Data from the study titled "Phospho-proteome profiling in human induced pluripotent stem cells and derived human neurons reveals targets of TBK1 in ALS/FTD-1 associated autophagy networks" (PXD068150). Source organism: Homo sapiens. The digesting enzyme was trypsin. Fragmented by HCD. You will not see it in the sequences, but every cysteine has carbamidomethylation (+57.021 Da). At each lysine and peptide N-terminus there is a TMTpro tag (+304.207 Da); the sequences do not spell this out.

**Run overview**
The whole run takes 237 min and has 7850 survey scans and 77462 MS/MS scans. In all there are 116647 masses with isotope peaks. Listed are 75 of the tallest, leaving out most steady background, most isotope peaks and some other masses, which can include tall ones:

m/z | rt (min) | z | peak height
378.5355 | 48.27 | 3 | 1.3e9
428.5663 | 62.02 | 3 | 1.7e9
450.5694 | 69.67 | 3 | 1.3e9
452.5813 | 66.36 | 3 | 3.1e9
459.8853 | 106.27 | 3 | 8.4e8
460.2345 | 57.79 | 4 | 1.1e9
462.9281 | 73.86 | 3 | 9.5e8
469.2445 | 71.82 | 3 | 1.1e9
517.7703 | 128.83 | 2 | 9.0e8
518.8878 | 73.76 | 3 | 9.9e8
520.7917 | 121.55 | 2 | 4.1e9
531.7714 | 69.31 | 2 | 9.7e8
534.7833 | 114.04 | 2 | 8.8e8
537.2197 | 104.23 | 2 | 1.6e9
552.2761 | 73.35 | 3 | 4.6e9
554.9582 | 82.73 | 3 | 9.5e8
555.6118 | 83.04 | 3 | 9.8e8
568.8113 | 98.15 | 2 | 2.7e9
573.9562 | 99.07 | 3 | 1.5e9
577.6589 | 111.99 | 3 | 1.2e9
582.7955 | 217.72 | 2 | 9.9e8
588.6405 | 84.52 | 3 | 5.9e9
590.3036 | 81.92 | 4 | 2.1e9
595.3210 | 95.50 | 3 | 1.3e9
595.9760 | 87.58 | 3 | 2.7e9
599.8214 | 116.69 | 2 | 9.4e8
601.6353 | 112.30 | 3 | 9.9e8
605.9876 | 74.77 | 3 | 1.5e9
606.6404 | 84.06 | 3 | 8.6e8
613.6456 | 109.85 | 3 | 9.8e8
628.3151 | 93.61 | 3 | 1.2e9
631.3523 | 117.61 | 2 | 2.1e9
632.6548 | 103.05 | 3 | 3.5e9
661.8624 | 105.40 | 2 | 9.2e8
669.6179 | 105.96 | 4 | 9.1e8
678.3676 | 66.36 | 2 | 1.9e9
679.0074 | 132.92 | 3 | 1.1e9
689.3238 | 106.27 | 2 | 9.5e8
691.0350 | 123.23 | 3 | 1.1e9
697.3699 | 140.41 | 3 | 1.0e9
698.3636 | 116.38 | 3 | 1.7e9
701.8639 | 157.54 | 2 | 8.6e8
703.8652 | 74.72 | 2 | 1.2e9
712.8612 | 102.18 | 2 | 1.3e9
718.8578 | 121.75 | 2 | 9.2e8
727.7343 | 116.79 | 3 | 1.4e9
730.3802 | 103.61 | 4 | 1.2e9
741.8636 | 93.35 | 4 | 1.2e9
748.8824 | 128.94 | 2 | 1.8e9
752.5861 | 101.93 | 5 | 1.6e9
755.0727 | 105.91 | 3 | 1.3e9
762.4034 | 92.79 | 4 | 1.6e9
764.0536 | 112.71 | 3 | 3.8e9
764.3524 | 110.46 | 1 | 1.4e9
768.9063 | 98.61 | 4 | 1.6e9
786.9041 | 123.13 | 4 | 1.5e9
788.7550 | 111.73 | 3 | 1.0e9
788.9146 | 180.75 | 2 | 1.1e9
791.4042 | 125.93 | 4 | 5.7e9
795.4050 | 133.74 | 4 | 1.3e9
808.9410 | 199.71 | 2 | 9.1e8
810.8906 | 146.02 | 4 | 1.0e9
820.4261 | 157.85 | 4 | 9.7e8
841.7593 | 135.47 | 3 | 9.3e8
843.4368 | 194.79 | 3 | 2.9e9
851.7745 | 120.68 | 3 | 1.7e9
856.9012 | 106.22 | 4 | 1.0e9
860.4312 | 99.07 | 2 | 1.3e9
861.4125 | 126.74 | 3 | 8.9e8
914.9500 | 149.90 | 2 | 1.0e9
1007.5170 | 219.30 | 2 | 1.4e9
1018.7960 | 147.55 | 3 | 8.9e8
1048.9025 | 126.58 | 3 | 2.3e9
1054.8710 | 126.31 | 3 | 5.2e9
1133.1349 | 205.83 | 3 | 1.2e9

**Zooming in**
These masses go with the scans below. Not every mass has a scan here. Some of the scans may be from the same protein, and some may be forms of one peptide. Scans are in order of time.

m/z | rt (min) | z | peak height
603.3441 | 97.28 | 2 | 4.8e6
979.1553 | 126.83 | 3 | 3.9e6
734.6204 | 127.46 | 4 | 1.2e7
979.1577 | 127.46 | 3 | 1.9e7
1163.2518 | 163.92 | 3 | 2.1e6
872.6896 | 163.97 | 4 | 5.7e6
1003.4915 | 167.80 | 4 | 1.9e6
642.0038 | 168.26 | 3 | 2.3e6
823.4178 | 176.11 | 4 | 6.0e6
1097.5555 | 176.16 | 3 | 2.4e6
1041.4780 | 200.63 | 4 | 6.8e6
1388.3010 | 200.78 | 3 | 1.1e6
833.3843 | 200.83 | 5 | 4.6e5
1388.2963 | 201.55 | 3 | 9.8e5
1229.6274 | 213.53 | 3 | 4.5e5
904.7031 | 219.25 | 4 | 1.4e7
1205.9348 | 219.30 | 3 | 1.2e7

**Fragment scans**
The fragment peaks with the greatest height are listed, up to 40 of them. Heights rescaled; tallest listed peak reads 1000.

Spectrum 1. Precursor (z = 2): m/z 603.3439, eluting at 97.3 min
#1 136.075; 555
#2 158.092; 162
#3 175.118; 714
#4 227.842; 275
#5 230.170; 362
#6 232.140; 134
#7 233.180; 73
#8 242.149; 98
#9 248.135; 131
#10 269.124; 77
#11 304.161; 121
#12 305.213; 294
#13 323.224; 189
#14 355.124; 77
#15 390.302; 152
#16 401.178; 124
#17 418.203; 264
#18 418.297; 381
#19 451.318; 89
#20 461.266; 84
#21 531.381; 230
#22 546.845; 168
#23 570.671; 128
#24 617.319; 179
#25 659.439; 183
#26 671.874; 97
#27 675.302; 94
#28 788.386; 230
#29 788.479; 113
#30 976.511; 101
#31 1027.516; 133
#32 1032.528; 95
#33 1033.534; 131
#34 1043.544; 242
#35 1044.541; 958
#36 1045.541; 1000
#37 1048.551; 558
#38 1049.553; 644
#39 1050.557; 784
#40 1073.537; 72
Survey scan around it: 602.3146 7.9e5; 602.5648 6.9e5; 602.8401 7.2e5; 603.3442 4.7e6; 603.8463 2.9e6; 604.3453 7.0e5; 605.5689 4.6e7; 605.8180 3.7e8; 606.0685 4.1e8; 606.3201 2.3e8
Putative peptide: IIQENER
Probability correct: 99%
Also possible: none close
Source protein: FK506-binding protein 15 (FKBP15, Q5T1M5)
Explained peaks: 175.118 (y1), 418.297 (b1), 305.213 (cleaved tag), 418.203 (y3), 788.386 (y6), 531.381 (b2), 659.439 (b3), 158.092 (y1-NH3), 390.302 (a1), 401.178 (y3-NH3), 304.161 (y2), 788.479 (b4), 675.302 (y5)

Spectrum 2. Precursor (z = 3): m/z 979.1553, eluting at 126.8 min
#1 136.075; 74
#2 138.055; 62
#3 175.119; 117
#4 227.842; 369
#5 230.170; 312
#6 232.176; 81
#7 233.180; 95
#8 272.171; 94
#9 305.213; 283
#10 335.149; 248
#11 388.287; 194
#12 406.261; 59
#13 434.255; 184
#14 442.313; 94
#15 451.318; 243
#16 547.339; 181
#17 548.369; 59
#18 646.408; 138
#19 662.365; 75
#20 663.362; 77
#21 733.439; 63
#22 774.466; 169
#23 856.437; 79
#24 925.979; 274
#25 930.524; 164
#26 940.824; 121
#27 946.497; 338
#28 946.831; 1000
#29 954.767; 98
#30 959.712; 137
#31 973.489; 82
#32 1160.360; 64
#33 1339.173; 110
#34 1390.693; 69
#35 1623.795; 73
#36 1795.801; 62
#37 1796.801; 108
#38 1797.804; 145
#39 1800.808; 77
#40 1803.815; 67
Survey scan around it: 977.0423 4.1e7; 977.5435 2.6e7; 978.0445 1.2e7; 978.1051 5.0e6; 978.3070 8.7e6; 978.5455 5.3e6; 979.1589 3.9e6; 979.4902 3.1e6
Putative peptide: ELVSS[Phospho]SSSGSDSDSEVDKK
Probability correct: 20%
Also possible: ELVSSS[Phospho]SSGSDSDSEVDKK (15%); ELVSSSS[Phospho]SGSDSDSEVDKK (10%); ELVSSSSSGSDSDS[Phospho]EVDKK (10%)
The fragments leave the site open.
Source protein: Activated RNA polymerase II transcriptional coactivator p15 (SUB1, P53999), if the peptide is right
Explained peaks, taking the likeliest candidate: 946.831 (p-H3PO4+++ iso1), 946.497 (p-H3PO4+++), 305.213 (cleaved tag), 451.318 (y1), 434.255 (b1), 547.339 (b2), 646.408 (b3), 442.313 (y2++), 733.439 (b4), 406.261 (a1)

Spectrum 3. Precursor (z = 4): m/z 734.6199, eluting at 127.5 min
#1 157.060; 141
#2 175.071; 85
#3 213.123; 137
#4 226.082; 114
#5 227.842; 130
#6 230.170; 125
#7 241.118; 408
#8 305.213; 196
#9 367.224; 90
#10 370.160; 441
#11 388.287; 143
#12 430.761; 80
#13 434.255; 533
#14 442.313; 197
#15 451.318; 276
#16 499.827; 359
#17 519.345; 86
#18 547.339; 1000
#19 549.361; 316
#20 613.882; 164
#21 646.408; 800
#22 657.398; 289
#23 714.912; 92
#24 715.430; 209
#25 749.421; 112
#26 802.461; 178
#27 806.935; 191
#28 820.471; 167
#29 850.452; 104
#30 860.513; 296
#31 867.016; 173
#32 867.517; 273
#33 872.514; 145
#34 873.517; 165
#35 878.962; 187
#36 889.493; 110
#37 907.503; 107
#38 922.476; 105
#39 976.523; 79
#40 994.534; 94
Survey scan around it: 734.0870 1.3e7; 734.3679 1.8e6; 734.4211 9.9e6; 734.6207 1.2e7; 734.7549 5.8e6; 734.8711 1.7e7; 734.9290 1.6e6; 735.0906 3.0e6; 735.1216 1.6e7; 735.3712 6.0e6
Putative peptide: ELVSSSSSGSDS[Phospho]DSEVDKK
Probability correct: 95%
Also possible: none close
Source protein: Activated RNA polymerase II transcriptional coactivator p15 (SUB1, P53999)
Explained peaks: 547.339 (b2), 646.408 (b3), 434.255 (b1), 499.827 (y3++), 549.361 (y4++), 657.398 (y6++), 451.318 (y1), 715.430 (b4-H2O), 442.313 (y2++), 305.213 (cleaved tag), 806.935 (y9-H3PO4++), 878.962 (y11-H3PO4++), 802.461 (b5-H2O), 820.471 (b5), 613.882 (y5++), 157.060 (SS-H2O internal), 749.421 (y8-H3PO4++), 889.493 (b6-H2O), 907.503 (b6), 922.476 (y12-H3PO4++), 850.452 (y10-H3PO4++), 994.534 (b7), 714.912 (y7++), 519.345 (a2), 175.071 (SS internal), 976.523 (b7-H2O)

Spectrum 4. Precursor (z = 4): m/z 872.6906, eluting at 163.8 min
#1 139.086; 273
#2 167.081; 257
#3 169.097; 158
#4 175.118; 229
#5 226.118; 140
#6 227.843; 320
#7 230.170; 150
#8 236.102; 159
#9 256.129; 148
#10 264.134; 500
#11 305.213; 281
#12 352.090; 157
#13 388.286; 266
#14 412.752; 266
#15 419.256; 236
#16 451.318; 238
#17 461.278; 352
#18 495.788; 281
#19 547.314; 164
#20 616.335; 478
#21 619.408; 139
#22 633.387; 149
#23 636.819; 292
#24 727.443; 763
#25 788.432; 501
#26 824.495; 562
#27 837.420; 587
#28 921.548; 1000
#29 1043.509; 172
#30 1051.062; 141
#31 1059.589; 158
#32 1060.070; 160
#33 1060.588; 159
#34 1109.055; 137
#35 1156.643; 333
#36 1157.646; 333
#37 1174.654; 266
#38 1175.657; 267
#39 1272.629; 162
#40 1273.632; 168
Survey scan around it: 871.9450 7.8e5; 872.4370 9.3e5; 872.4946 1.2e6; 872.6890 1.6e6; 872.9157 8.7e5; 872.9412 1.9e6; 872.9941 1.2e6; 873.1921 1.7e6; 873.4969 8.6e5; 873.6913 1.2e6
Putative peptide: NQS[Phospho]PTEAEKPASSSLPSS[Phospho]PPPQLLTR
Probability correct: 85%
Also possible: none close
Source protein: Nuclear pore complex protein Nup88 (NUP88, Q99567)
Explained peaks: 921.548 (y8), 727.443 (y6), 837.420 (b9++), 824.495 (y7), 788.432 (b9-H3PO4++), 616.335 (b3-H3PO4), 461.278 (y8++), 636.819 (y11++), 495.788 (y9-H3PO4++), 305.213 (cleaved tag), 1175.657 (y11-H3PO4 iso1), 1174.654 (y11-H3PO4), 412.752 (y7++), 419.256 (b1), 175.118 (y1), 1273.632 (y11 iso1), 547.314 (b2), 1272.629 (y11), 169.097 (PA internal), 352.090 (PSS[Phospho] internal), 633.387 (AEK internal), 256.129 (PAS internal), 226.118 (PQ internal)

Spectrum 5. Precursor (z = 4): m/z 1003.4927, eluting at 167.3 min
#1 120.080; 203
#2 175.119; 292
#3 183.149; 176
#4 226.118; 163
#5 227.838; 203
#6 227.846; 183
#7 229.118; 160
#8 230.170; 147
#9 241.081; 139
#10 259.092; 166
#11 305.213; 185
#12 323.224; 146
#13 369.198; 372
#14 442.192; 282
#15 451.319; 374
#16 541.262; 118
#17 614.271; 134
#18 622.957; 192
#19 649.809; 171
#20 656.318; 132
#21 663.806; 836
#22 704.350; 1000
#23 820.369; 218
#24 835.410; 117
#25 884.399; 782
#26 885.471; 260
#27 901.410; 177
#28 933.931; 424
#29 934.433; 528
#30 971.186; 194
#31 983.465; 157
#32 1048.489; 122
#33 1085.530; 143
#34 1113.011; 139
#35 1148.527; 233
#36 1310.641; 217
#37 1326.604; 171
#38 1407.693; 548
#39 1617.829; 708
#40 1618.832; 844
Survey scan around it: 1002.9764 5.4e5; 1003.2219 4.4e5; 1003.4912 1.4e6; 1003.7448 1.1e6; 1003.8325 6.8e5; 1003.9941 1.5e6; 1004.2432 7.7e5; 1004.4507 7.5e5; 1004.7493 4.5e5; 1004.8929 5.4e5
Putative peptide: ERPES[Phospho]PM[Oxidation]VPSEQVVEEAVPLPPQALTTSQDGHR
Probability correct: 90%
Also possible: none close
Source protein: FK506-binding protein 15 (FKBP15, Q5T1M5)
Explained peaks: 704.350 (y13++), 1618.832 (y15 iso1), 663.806 (b8++), 884.399 (b12++), 1617.829 (y15), 1407.693 (y13), 934.433 (b13++ iso1), 933.931 (b13++), 369.198 (y3), 175.119 (y1), 442.192 (PSEQ internal), 885.471 (b5-H3PO4), 820.369 (b11++), 1310.641 (y12), 305.213 (cleaved tag), 901.410 (y8), 1326.604 (b8), 259.092 (EE internal), 226.118 (PQ internal), 229.118 (VE internal), 1085.530 (y10), 241.081 (EE-H2O internal), 614.271 (b7++), 541.262 (PSEQV internal), 835.410 (b12-H3PO4++)

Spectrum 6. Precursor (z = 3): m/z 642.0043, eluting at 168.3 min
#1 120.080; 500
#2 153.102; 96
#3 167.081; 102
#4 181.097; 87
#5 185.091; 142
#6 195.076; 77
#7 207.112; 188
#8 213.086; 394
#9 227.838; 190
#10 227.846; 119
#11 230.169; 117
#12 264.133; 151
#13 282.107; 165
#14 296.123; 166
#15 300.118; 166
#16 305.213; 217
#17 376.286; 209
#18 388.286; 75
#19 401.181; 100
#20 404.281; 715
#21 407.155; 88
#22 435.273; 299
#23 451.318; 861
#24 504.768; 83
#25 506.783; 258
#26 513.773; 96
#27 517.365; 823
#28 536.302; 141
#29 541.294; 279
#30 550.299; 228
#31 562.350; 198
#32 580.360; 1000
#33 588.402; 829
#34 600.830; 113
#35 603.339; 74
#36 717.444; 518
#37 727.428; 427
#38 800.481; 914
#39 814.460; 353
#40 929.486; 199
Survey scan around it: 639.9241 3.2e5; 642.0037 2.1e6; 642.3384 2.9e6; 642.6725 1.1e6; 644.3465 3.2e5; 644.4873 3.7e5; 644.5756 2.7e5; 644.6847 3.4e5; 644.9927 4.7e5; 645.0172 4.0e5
Putative peptide: VLAET[Phospho]PDSFEK
Probability correct: 99%
Also possible: none close
Source protein: Nuclear pore complex protein Nup88 (NUP88, Q99567)
Explained peaks: 580.360 (y2), 800.481 (b5-H3PO4), 451.318 (y1), 588.402 (b3), 517.365 (b2), 404.281 (b1), 717.444 (b4), 120.080 (immonium F), 727.428 (y3), 213.086 (PD internal), 814.460 (y4), 305.213 (cleaved tag), 376.286 (a1), 929.486 (y5), 562.350 (y2-H2O), 300.118 (PDS internal), 282.107 (PDS-H2O internal), 185.091 (PD-CO internal), 513.773 (y6++), 504.768 (y6-H2O++)

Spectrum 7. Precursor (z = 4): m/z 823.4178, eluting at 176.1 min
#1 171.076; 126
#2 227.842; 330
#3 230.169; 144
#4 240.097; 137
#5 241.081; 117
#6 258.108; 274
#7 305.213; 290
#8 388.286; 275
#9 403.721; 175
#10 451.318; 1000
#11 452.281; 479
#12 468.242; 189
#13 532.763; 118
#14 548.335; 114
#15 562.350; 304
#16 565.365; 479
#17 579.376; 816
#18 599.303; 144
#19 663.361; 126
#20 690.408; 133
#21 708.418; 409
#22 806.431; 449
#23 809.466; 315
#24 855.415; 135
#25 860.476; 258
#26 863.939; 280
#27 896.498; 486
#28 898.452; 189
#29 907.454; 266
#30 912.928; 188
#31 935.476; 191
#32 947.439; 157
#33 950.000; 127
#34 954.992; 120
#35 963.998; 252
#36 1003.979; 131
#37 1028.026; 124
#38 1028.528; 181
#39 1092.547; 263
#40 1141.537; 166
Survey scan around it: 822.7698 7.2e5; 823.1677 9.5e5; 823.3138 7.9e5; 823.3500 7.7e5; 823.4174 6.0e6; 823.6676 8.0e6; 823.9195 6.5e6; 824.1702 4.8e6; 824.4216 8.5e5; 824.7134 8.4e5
Putative peptide: FLGS[Phospho]DEEDKDSLQELSTEQK
Probability correct: 99%
Also possible: none close
Source protein: Nuclear pore complex protein Nup88 (NUP88, Q99567)
Explained peaks: 451.318 (y1), 579.376 (y2), 896.498 (y5), 452.281 (b1), 565.365 (b2), 806.431 (b5-H3PO4), 708.418 (y3), 809.466 (y4), 562.350 (y2-NH3), 305.213 (cleaved tag), 863.939 (b10-H3PO4++), 258.108 (QE internal), 907.454 (b11-H3PO4++), 1092.547 (b14-H3PO4++), 963.998 (b12-H3PO4++), 935.476 (b6-H3PO4), 912.928 (b10++), 1028.528 (b13-H3PO4++ iso1), 1141.537 (b14++), 947.439 (b11-H2O++), 240.097 (QE-H2O internal), 855.415 (b9++), 690.408 (y3-H2O), 1003.979 (b12-H2O++), 663.361 (DKD internal), 1028.026 (b13-H3PO4++), 548.335 (DK internal)

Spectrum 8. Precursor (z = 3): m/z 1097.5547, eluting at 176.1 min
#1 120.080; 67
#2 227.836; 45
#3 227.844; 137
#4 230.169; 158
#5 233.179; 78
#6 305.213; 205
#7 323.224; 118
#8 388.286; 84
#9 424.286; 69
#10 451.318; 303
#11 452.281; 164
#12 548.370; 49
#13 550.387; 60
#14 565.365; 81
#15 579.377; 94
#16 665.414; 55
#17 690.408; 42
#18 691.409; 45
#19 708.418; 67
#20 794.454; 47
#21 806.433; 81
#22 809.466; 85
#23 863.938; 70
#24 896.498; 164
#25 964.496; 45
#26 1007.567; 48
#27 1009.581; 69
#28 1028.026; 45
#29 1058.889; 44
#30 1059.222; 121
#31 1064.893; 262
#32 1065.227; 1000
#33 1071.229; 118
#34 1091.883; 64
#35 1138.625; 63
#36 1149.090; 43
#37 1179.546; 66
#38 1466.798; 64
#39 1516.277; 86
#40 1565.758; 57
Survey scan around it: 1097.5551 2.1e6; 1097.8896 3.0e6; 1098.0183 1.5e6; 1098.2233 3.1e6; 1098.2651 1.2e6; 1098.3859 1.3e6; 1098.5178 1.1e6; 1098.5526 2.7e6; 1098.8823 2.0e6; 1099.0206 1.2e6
Same neutral mass as scan 7, in a different charge state and at about the same time. The peaks in common include scan 7's b1, b2, y1, y2, y3, y4 and y5.
Putative peptide: FLGS[Phospho]DEEDKDSLQELSTEQK
Probability correct: 99%
Also possible: none close
Source protein: Nuclear pore complex protein Nup88 (NUP88, Q99567)
Explained peaks: 451.318 (y1), 1064.893 (p-H3PO4+++), 305.213 (cleaved tag), 452.281 (b1), 896.498 (y5), 579.377 (y2), 809.466 (y4), 806.433 (b5-H3PO4), 565.365 (b2), 863.938 (b10-H3PO4++), 1009.581 (y6), 424.286 (a1), 120.080 (immonium F), 708.418 (y3), 1179.546 (b8-H3PO4), 1466.798 (y10), 1091.883 (p-NH3+++), 1138.625 (y7), 1007.567 (y12++), 691.409 (b4-H3PO4), 1028.026 (b13-H3PO4++), 1149.090 (b15-H3PO4++), 690.408 (y3-H2O)

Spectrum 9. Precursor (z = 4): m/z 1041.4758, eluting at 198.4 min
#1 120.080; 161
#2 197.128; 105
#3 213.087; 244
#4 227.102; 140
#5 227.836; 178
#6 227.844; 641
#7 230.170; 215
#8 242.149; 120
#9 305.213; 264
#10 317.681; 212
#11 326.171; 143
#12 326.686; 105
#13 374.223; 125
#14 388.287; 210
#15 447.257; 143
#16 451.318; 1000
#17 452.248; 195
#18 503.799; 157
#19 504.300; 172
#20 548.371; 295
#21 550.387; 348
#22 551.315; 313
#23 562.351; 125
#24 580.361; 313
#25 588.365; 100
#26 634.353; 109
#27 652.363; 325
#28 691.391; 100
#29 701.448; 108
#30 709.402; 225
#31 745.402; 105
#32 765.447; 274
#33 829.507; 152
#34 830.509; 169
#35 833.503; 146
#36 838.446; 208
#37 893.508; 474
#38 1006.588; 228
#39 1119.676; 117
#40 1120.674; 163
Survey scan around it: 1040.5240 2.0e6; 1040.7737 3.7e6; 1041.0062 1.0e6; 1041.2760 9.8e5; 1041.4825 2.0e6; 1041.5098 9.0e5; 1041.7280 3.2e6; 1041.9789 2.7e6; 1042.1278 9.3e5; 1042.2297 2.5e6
Putative peptide: M[Oxidation]VTLQLLNQQEQEKEES[Phospho]S[Phospho]S[Phospho]EEEEEK
Probability correct: 75%
Also possible: none close
Source protein: FK506-binding protein 15 (FKBP15, Q5T1M5), if the peptide is right
Explained peaks: 451.318 (y1), 893.508 (b5), 652.363 (b3), 580.361 (y2), 551.315 (b2), 765.447 (b4), 305.213 (cleaved tag), 1006.588 (b6), 709.402 (y3), 838.446 (y4), 452.248 (b1), 1120.674 (b7 iso1), 829.507 (b5-CH4SO), 562.351 (y2-H2O), 242.149 (LQ internal), 1119.676 (b7), 634.353 (b3-H2O), 701.448 (b4-CH4SO), 691.391 (y3-H2O), 588.365 (b3-CH4SO)

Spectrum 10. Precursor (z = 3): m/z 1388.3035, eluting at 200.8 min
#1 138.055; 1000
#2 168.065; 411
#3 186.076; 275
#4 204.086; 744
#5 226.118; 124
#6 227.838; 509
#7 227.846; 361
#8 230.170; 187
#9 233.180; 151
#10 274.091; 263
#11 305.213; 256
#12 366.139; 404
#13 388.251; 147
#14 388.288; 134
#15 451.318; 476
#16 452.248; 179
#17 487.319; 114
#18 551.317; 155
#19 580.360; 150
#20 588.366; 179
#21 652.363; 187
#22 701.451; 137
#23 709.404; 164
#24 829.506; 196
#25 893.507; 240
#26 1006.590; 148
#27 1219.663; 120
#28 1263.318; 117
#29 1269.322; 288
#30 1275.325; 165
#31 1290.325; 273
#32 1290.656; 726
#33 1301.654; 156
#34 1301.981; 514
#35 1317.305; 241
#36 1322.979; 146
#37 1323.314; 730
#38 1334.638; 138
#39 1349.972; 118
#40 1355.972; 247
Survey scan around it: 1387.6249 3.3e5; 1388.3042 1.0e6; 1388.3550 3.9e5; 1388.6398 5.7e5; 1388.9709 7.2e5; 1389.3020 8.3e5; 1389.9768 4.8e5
Putative peptide: M[Oxidation]VTLQLLNQQEQEKEES[Phospho]S[Phospho]S[Phospho]EEEEEK
Probability correct: 65%
Also possible: none close
Source protein: FK506-binding protein 15 (FKBP15, Q5T1M5), if the peptide is right
Explained peaks: 451.318 (y1), 305.213 (cleaved tag), 893.507 (b5), 829.506 (b5-CH4SO), 652.363 (b3), 452.248 (b1), 588.366 (b3-CH4SO), 709.404 (y3), 551.317 (b2), 580.360 (y2), 1006.590 (b6), 701.451 (b4-CH4SO), 487.319 (b2-CH4SO)

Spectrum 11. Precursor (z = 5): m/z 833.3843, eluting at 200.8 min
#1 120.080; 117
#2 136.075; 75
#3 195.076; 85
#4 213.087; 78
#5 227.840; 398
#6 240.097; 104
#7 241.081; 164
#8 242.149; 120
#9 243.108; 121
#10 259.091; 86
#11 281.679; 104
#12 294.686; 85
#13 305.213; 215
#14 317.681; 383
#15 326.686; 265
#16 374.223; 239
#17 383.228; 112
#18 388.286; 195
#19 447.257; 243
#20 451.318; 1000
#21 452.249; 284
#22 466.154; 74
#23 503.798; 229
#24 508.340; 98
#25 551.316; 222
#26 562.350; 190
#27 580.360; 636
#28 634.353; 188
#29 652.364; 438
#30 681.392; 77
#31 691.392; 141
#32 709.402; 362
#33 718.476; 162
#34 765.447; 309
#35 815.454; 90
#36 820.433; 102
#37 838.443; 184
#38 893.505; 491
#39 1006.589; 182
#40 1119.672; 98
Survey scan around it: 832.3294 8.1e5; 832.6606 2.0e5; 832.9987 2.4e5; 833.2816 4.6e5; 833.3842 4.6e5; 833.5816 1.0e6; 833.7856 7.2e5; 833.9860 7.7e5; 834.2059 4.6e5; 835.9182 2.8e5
Putative peptide: M[Oxidation]VTLQLLNQQEQEKEES[Phospho]S[Phospho]S[Phospho]EEEEEK
Probability correct: 80%
Also possible: none close
Source protein: FK506-binding protein 15 (FKBP15, Q5T1M5), if the peptide is right
Explained peaks: 451.318 (y1), 580.360 (y2), 893.505 (b5), 652.364 (b3), 709.402 (y3), 765.447 (b4), 452.249 (b1), 551.316 (b2), 305.213 (cleaved tag), 562.350 (y2-H2O), 634.353 (b3-H2O), 838.443 (y4), 1006.589 (b6), 241.081 (EE-H2O internal), 691.392 (y3-H2O), 243.108 (NQ internal), 242.149 (LQ internal), 281.679 (y2-H2O++), 820.433 (y4-H2O), 1119.672 (b7), 259.091 (EE internal)

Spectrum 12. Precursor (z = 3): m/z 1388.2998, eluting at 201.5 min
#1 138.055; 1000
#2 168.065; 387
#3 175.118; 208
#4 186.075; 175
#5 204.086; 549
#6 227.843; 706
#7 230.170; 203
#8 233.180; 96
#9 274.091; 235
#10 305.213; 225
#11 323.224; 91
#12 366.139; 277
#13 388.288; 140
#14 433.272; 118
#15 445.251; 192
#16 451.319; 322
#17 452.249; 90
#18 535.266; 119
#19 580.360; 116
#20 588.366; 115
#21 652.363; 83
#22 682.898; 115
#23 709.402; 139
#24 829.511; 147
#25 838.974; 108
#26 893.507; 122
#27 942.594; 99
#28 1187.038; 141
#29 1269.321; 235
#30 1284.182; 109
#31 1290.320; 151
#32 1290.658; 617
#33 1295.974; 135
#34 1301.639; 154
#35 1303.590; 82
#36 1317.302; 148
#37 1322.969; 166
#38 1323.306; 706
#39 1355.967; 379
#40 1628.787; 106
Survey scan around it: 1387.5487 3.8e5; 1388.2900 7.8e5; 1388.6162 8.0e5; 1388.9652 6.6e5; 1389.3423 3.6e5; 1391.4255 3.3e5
Putative peptide: M[Oxidation]VTLQLLNQQEQEKEES[Phospho]S[Phospho]S[Phospho]EEEEEK
Probability correct: 55%
Also possible: none close
Source protein: FK506-binding protein 15 (FKBP15, Q5T1M5), if the peptide is right
Explained peaks: 451.319 (y1), 305.213 (cleaved tag), 829.511 (b5-CH4SO), 709.402 (y3), 893.507 (b5), 580.360 (y2), 588.366 (b3-CH4SO), 942.594 (b6-CH4SO), 452.249 (b1), 652.363 (b3)

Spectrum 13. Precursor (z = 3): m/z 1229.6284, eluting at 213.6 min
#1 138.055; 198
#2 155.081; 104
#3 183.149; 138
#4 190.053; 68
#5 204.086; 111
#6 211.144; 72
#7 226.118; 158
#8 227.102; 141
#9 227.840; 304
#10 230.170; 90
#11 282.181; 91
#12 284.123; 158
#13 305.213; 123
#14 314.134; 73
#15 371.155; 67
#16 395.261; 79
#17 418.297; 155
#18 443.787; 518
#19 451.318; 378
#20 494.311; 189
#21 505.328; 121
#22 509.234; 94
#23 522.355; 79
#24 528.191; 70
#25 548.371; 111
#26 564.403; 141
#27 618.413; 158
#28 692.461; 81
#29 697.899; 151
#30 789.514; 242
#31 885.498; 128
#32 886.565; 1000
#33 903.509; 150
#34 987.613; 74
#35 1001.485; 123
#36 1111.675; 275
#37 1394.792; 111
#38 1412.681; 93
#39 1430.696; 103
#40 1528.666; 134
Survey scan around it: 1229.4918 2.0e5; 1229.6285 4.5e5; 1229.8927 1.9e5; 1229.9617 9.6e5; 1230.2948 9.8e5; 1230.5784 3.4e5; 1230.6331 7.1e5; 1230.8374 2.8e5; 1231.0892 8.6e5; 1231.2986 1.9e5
Putative peptide: LSLTS[Phospho]DPEEGDPLALGPESPGEPQPPQLK
Probability correct: 60%
Also possible: LSLT[Phospho]SDPEEGDPLALGPESPGEPQPPQLK (30%)
The fragments leave the site open.
Source protein: FK506-binding protein 15 (FKBP15, Q5T1M5)
Explained peaks, taking the likeliest candidate: 886.565 (y5), 443.787 (y5++), 451.318 (y1), 1111.675 (y7), 789.514 (y4), 618.413 (b3), 226.118 (PQ internal), 284.123 (GPE internal), 418.297 (b1), 697.899 (y10++), 903.509 (b6-H3PO4), 227.102 (PE internal), 564.403 (y2), 183.149 (PL-CO internal), 1528.666 (b11), 305.213 (cleaved tag), 1001.485 (b6), 505.328 (b2), 1394.792 (y10), 155.081 (GP internal), 1430.696 (b11-H3PO4), 509.234 (PGEPQ internal), 282.181 (PLA internal), 692.461 (y3), 395.261 (y4++), 314.134 (PES internal), 211.144 (PL internal), 528.191 (PEEGD internal), 371.155 (GPES internal)

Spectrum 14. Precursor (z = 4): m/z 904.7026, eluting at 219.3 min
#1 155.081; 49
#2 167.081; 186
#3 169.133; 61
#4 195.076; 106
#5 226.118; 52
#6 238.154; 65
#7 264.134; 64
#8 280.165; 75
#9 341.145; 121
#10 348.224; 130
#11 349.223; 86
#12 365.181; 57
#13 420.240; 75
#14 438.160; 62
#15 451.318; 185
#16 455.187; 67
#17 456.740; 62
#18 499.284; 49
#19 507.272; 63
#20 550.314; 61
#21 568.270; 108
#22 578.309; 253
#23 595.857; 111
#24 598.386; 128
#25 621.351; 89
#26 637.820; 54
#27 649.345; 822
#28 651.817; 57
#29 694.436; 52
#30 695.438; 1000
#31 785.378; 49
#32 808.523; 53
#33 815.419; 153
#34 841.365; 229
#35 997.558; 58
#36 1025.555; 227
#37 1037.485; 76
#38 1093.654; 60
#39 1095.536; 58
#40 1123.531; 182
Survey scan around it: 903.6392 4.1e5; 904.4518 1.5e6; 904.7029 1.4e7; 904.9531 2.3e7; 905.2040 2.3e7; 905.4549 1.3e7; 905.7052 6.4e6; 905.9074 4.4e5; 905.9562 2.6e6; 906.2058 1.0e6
Putative peptide: DSAAPS[Phospho]PIPGADNLSADPVVS[Phospho]PPTSIPFK
Probability correct: 65%
Also possible: DSAAPS[Phospho]PIPGADNLS[Phospho]ADPVVSPPTSIPFK (25%)
The fragments leave the site open.
Source protein: FK506-binding protein 15 (FKBP15, Q5T1M5)
Explained peaks, taking the likeliest candidate: 695.438 (y3), 649.345 (b4), 578.309 (b3), 1025.555 (b8-H3PO4), 451.318 (y1), 1123.531 (b8), 815.419 (b6-H3PO4), 348.224 (y3++), 598.386 (y2), 341.145 (PGAD internal), 595.857 (y8++), 568.270 (PGADNL internal), 621.351 (a4), 420.240 (b1), 455.187 (PGADN internal), 507.272 (b2), 550.314 (a3), 1093.654 (y7), 1095.536 (a8), 808.523 (y4), 226.118 (PGA internal), 155.081 (PG internal)

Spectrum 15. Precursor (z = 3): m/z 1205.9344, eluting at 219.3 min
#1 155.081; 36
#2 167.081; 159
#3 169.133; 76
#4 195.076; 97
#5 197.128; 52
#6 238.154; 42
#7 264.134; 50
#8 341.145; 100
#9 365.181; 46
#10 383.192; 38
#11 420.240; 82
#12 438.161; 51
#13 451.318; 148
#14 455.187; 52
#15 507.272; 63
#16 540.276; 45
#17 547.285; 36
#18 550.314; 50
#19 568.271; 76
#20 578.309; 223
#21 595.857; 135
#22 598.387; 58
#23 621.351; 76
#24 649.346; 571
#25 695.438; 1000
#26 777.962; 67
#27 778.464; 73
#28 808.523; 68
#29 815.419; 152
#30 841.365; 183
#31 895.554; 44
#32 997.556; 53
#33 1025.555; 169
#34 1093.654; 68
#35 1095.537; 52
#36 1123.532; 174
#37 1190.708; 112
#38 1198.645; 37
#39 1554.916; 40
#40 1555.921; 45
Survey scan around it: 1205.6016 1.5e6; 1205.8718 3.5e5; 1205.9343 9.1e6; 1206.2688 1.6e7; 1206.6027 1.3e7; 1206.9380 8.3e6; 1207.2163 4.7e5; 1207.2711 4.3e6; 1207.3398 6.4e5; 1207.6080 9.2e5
Putative peptide: DSAAPS[Phospho]PIPGADNLSADPVVS[Phospho]PPTSIPFK
Probability correct: 98%
Also possible: none close
Source protein: FK506-binding protein 15 (FKBP15, Q5T1M5)
Explained peaks: 695.438 (y3), 649.346 (b4), 578.309 (b3), 1123.532 (b8), 1025.555 (b8-H3PO4), 815.419 (b6-H3PO4), 451.318 (y1), 595.857 (y8++), 1190.708 (y8), 341.145 (PGAD internal), 420.240 (b1), 169.133 (PV-CO internal), 568.271 (PGADNL internal), 621.351 (a4), 778.464 (y12-H3PO4++ iso1), 808.523 (y4), 1093.654 (y7), 777.962 (y12-H3PO4++), 507.272 (b2), 598.387 (y2), 455.187 (PGADN internal), 197.128 (PV internal), 1095.537 (a8), 550.314 (a3), 1555.921 (y12-H3PO4 iso1), 895.554 (y5), 1554.916 (y12-H3PO4), 383.192 (ADPV internal), 155.081 (PG internal)

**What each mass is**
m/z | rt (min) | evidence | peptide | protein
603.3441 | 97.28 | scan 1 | IIQENER | FKBP15
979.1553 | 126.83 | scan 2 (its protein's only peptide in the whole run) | ELVSS[Phospho]SSSGSDSDSEVDKK (only a guess) | SUB1, if the peptide is right (rests on one peptide)
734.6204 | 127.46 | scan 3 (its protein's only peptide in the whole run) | ELVSSSSSGSDS[Phospho]DSEVDKK | SUB1 (rests on one peptide)
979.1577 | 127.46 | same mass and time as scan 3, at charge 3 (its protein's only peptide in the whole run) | ELVSSSSSGSDS[Phospho]DSEVDKK | SUB1 (rests on one peptide)
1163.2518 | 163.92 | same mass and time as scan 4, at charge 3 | NQS[Phospho]PTEAEKPASSSLPSS[Phospho]PPPQLLTR | NUP88
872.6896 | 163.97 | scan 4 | NQS[Phospho]PTEAEKPASSSLPSS[Phospho]PPPQLLTR | NUP88
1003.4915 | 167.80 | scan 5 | ERPES[Phospho]PM[Oxidation]VPSEQVVEEAVPLPPQALTTSQDGHR | FKBP15
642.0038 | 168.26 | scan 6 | VLAET[Phospho]PDSFEK | NUP88
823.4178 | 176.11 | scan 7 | FLGS[Phospho]DEEDKDSLQELSTEQK | NUP88
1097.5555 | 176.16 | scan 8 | FLGS[Phospho]DEEDKDSLQELSTEQK | NUP88
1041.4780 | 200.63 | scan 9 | M[Oxidation]VTLQLLNQQEQEKEES[Phospho]S[Phospho]S[Phospho]EEEEEK (uncertain) | FKBP15, if the peptide is right
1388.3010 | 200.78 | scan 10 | M[Oxidation]VTLQLLNQQEQEKEES[Phospho]S[Phospho]S[Phospho]EEEEEK (uncertain) | FKBP15, if the peptide is right
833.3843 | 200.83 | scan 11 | M[Oxidation]VTLQLLNQQEQEKEES[Phospho]S[Phospho]S[Phospho]EEEEEK (uncertain) | FKBP15, if the peptide is right
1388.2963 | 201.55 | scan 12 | M[Oxidation]VTLQLLNQQEQEKEES[Phospho]S[Phospho]S[Phospho]EEEEEK (uncertain) | FKBP15, if the peptide is right
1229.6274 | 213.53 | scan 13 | LSLTS[Phospho]DPEEGDPLALGPESPGEPQPPQLK (site uncertain) | FKBP15
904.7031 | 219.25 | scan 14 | DSAAPS[Phospho]PIPGADNLSADPVVS[Phospho]PPTSIPFK (site uncertain) | FKBP15
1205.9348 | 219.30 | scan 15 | DSAAPS[Phospho]PIPGADNLSADPVVS[Phospho]PPTSIPFK | FKBP15

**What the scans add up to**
- Scans 1, 5, 13, 14 and 15: 4 peptides of FK506-binding protein 15 (FKBP15, Q5T1M5). These scans cover residues 306-334, 570-576, 975-1007 and 1096-1124 of its 1219 residues. Scans 9, 10, 11 and 12 may belong here too.
- Scans 4, 6, 7 and 8: 3 peptides of Nuclear pore complex protein Nup88 (NUP88, Q99567). These scans cover residues 33-58, 427-446 and 521-531 of its 741 residues.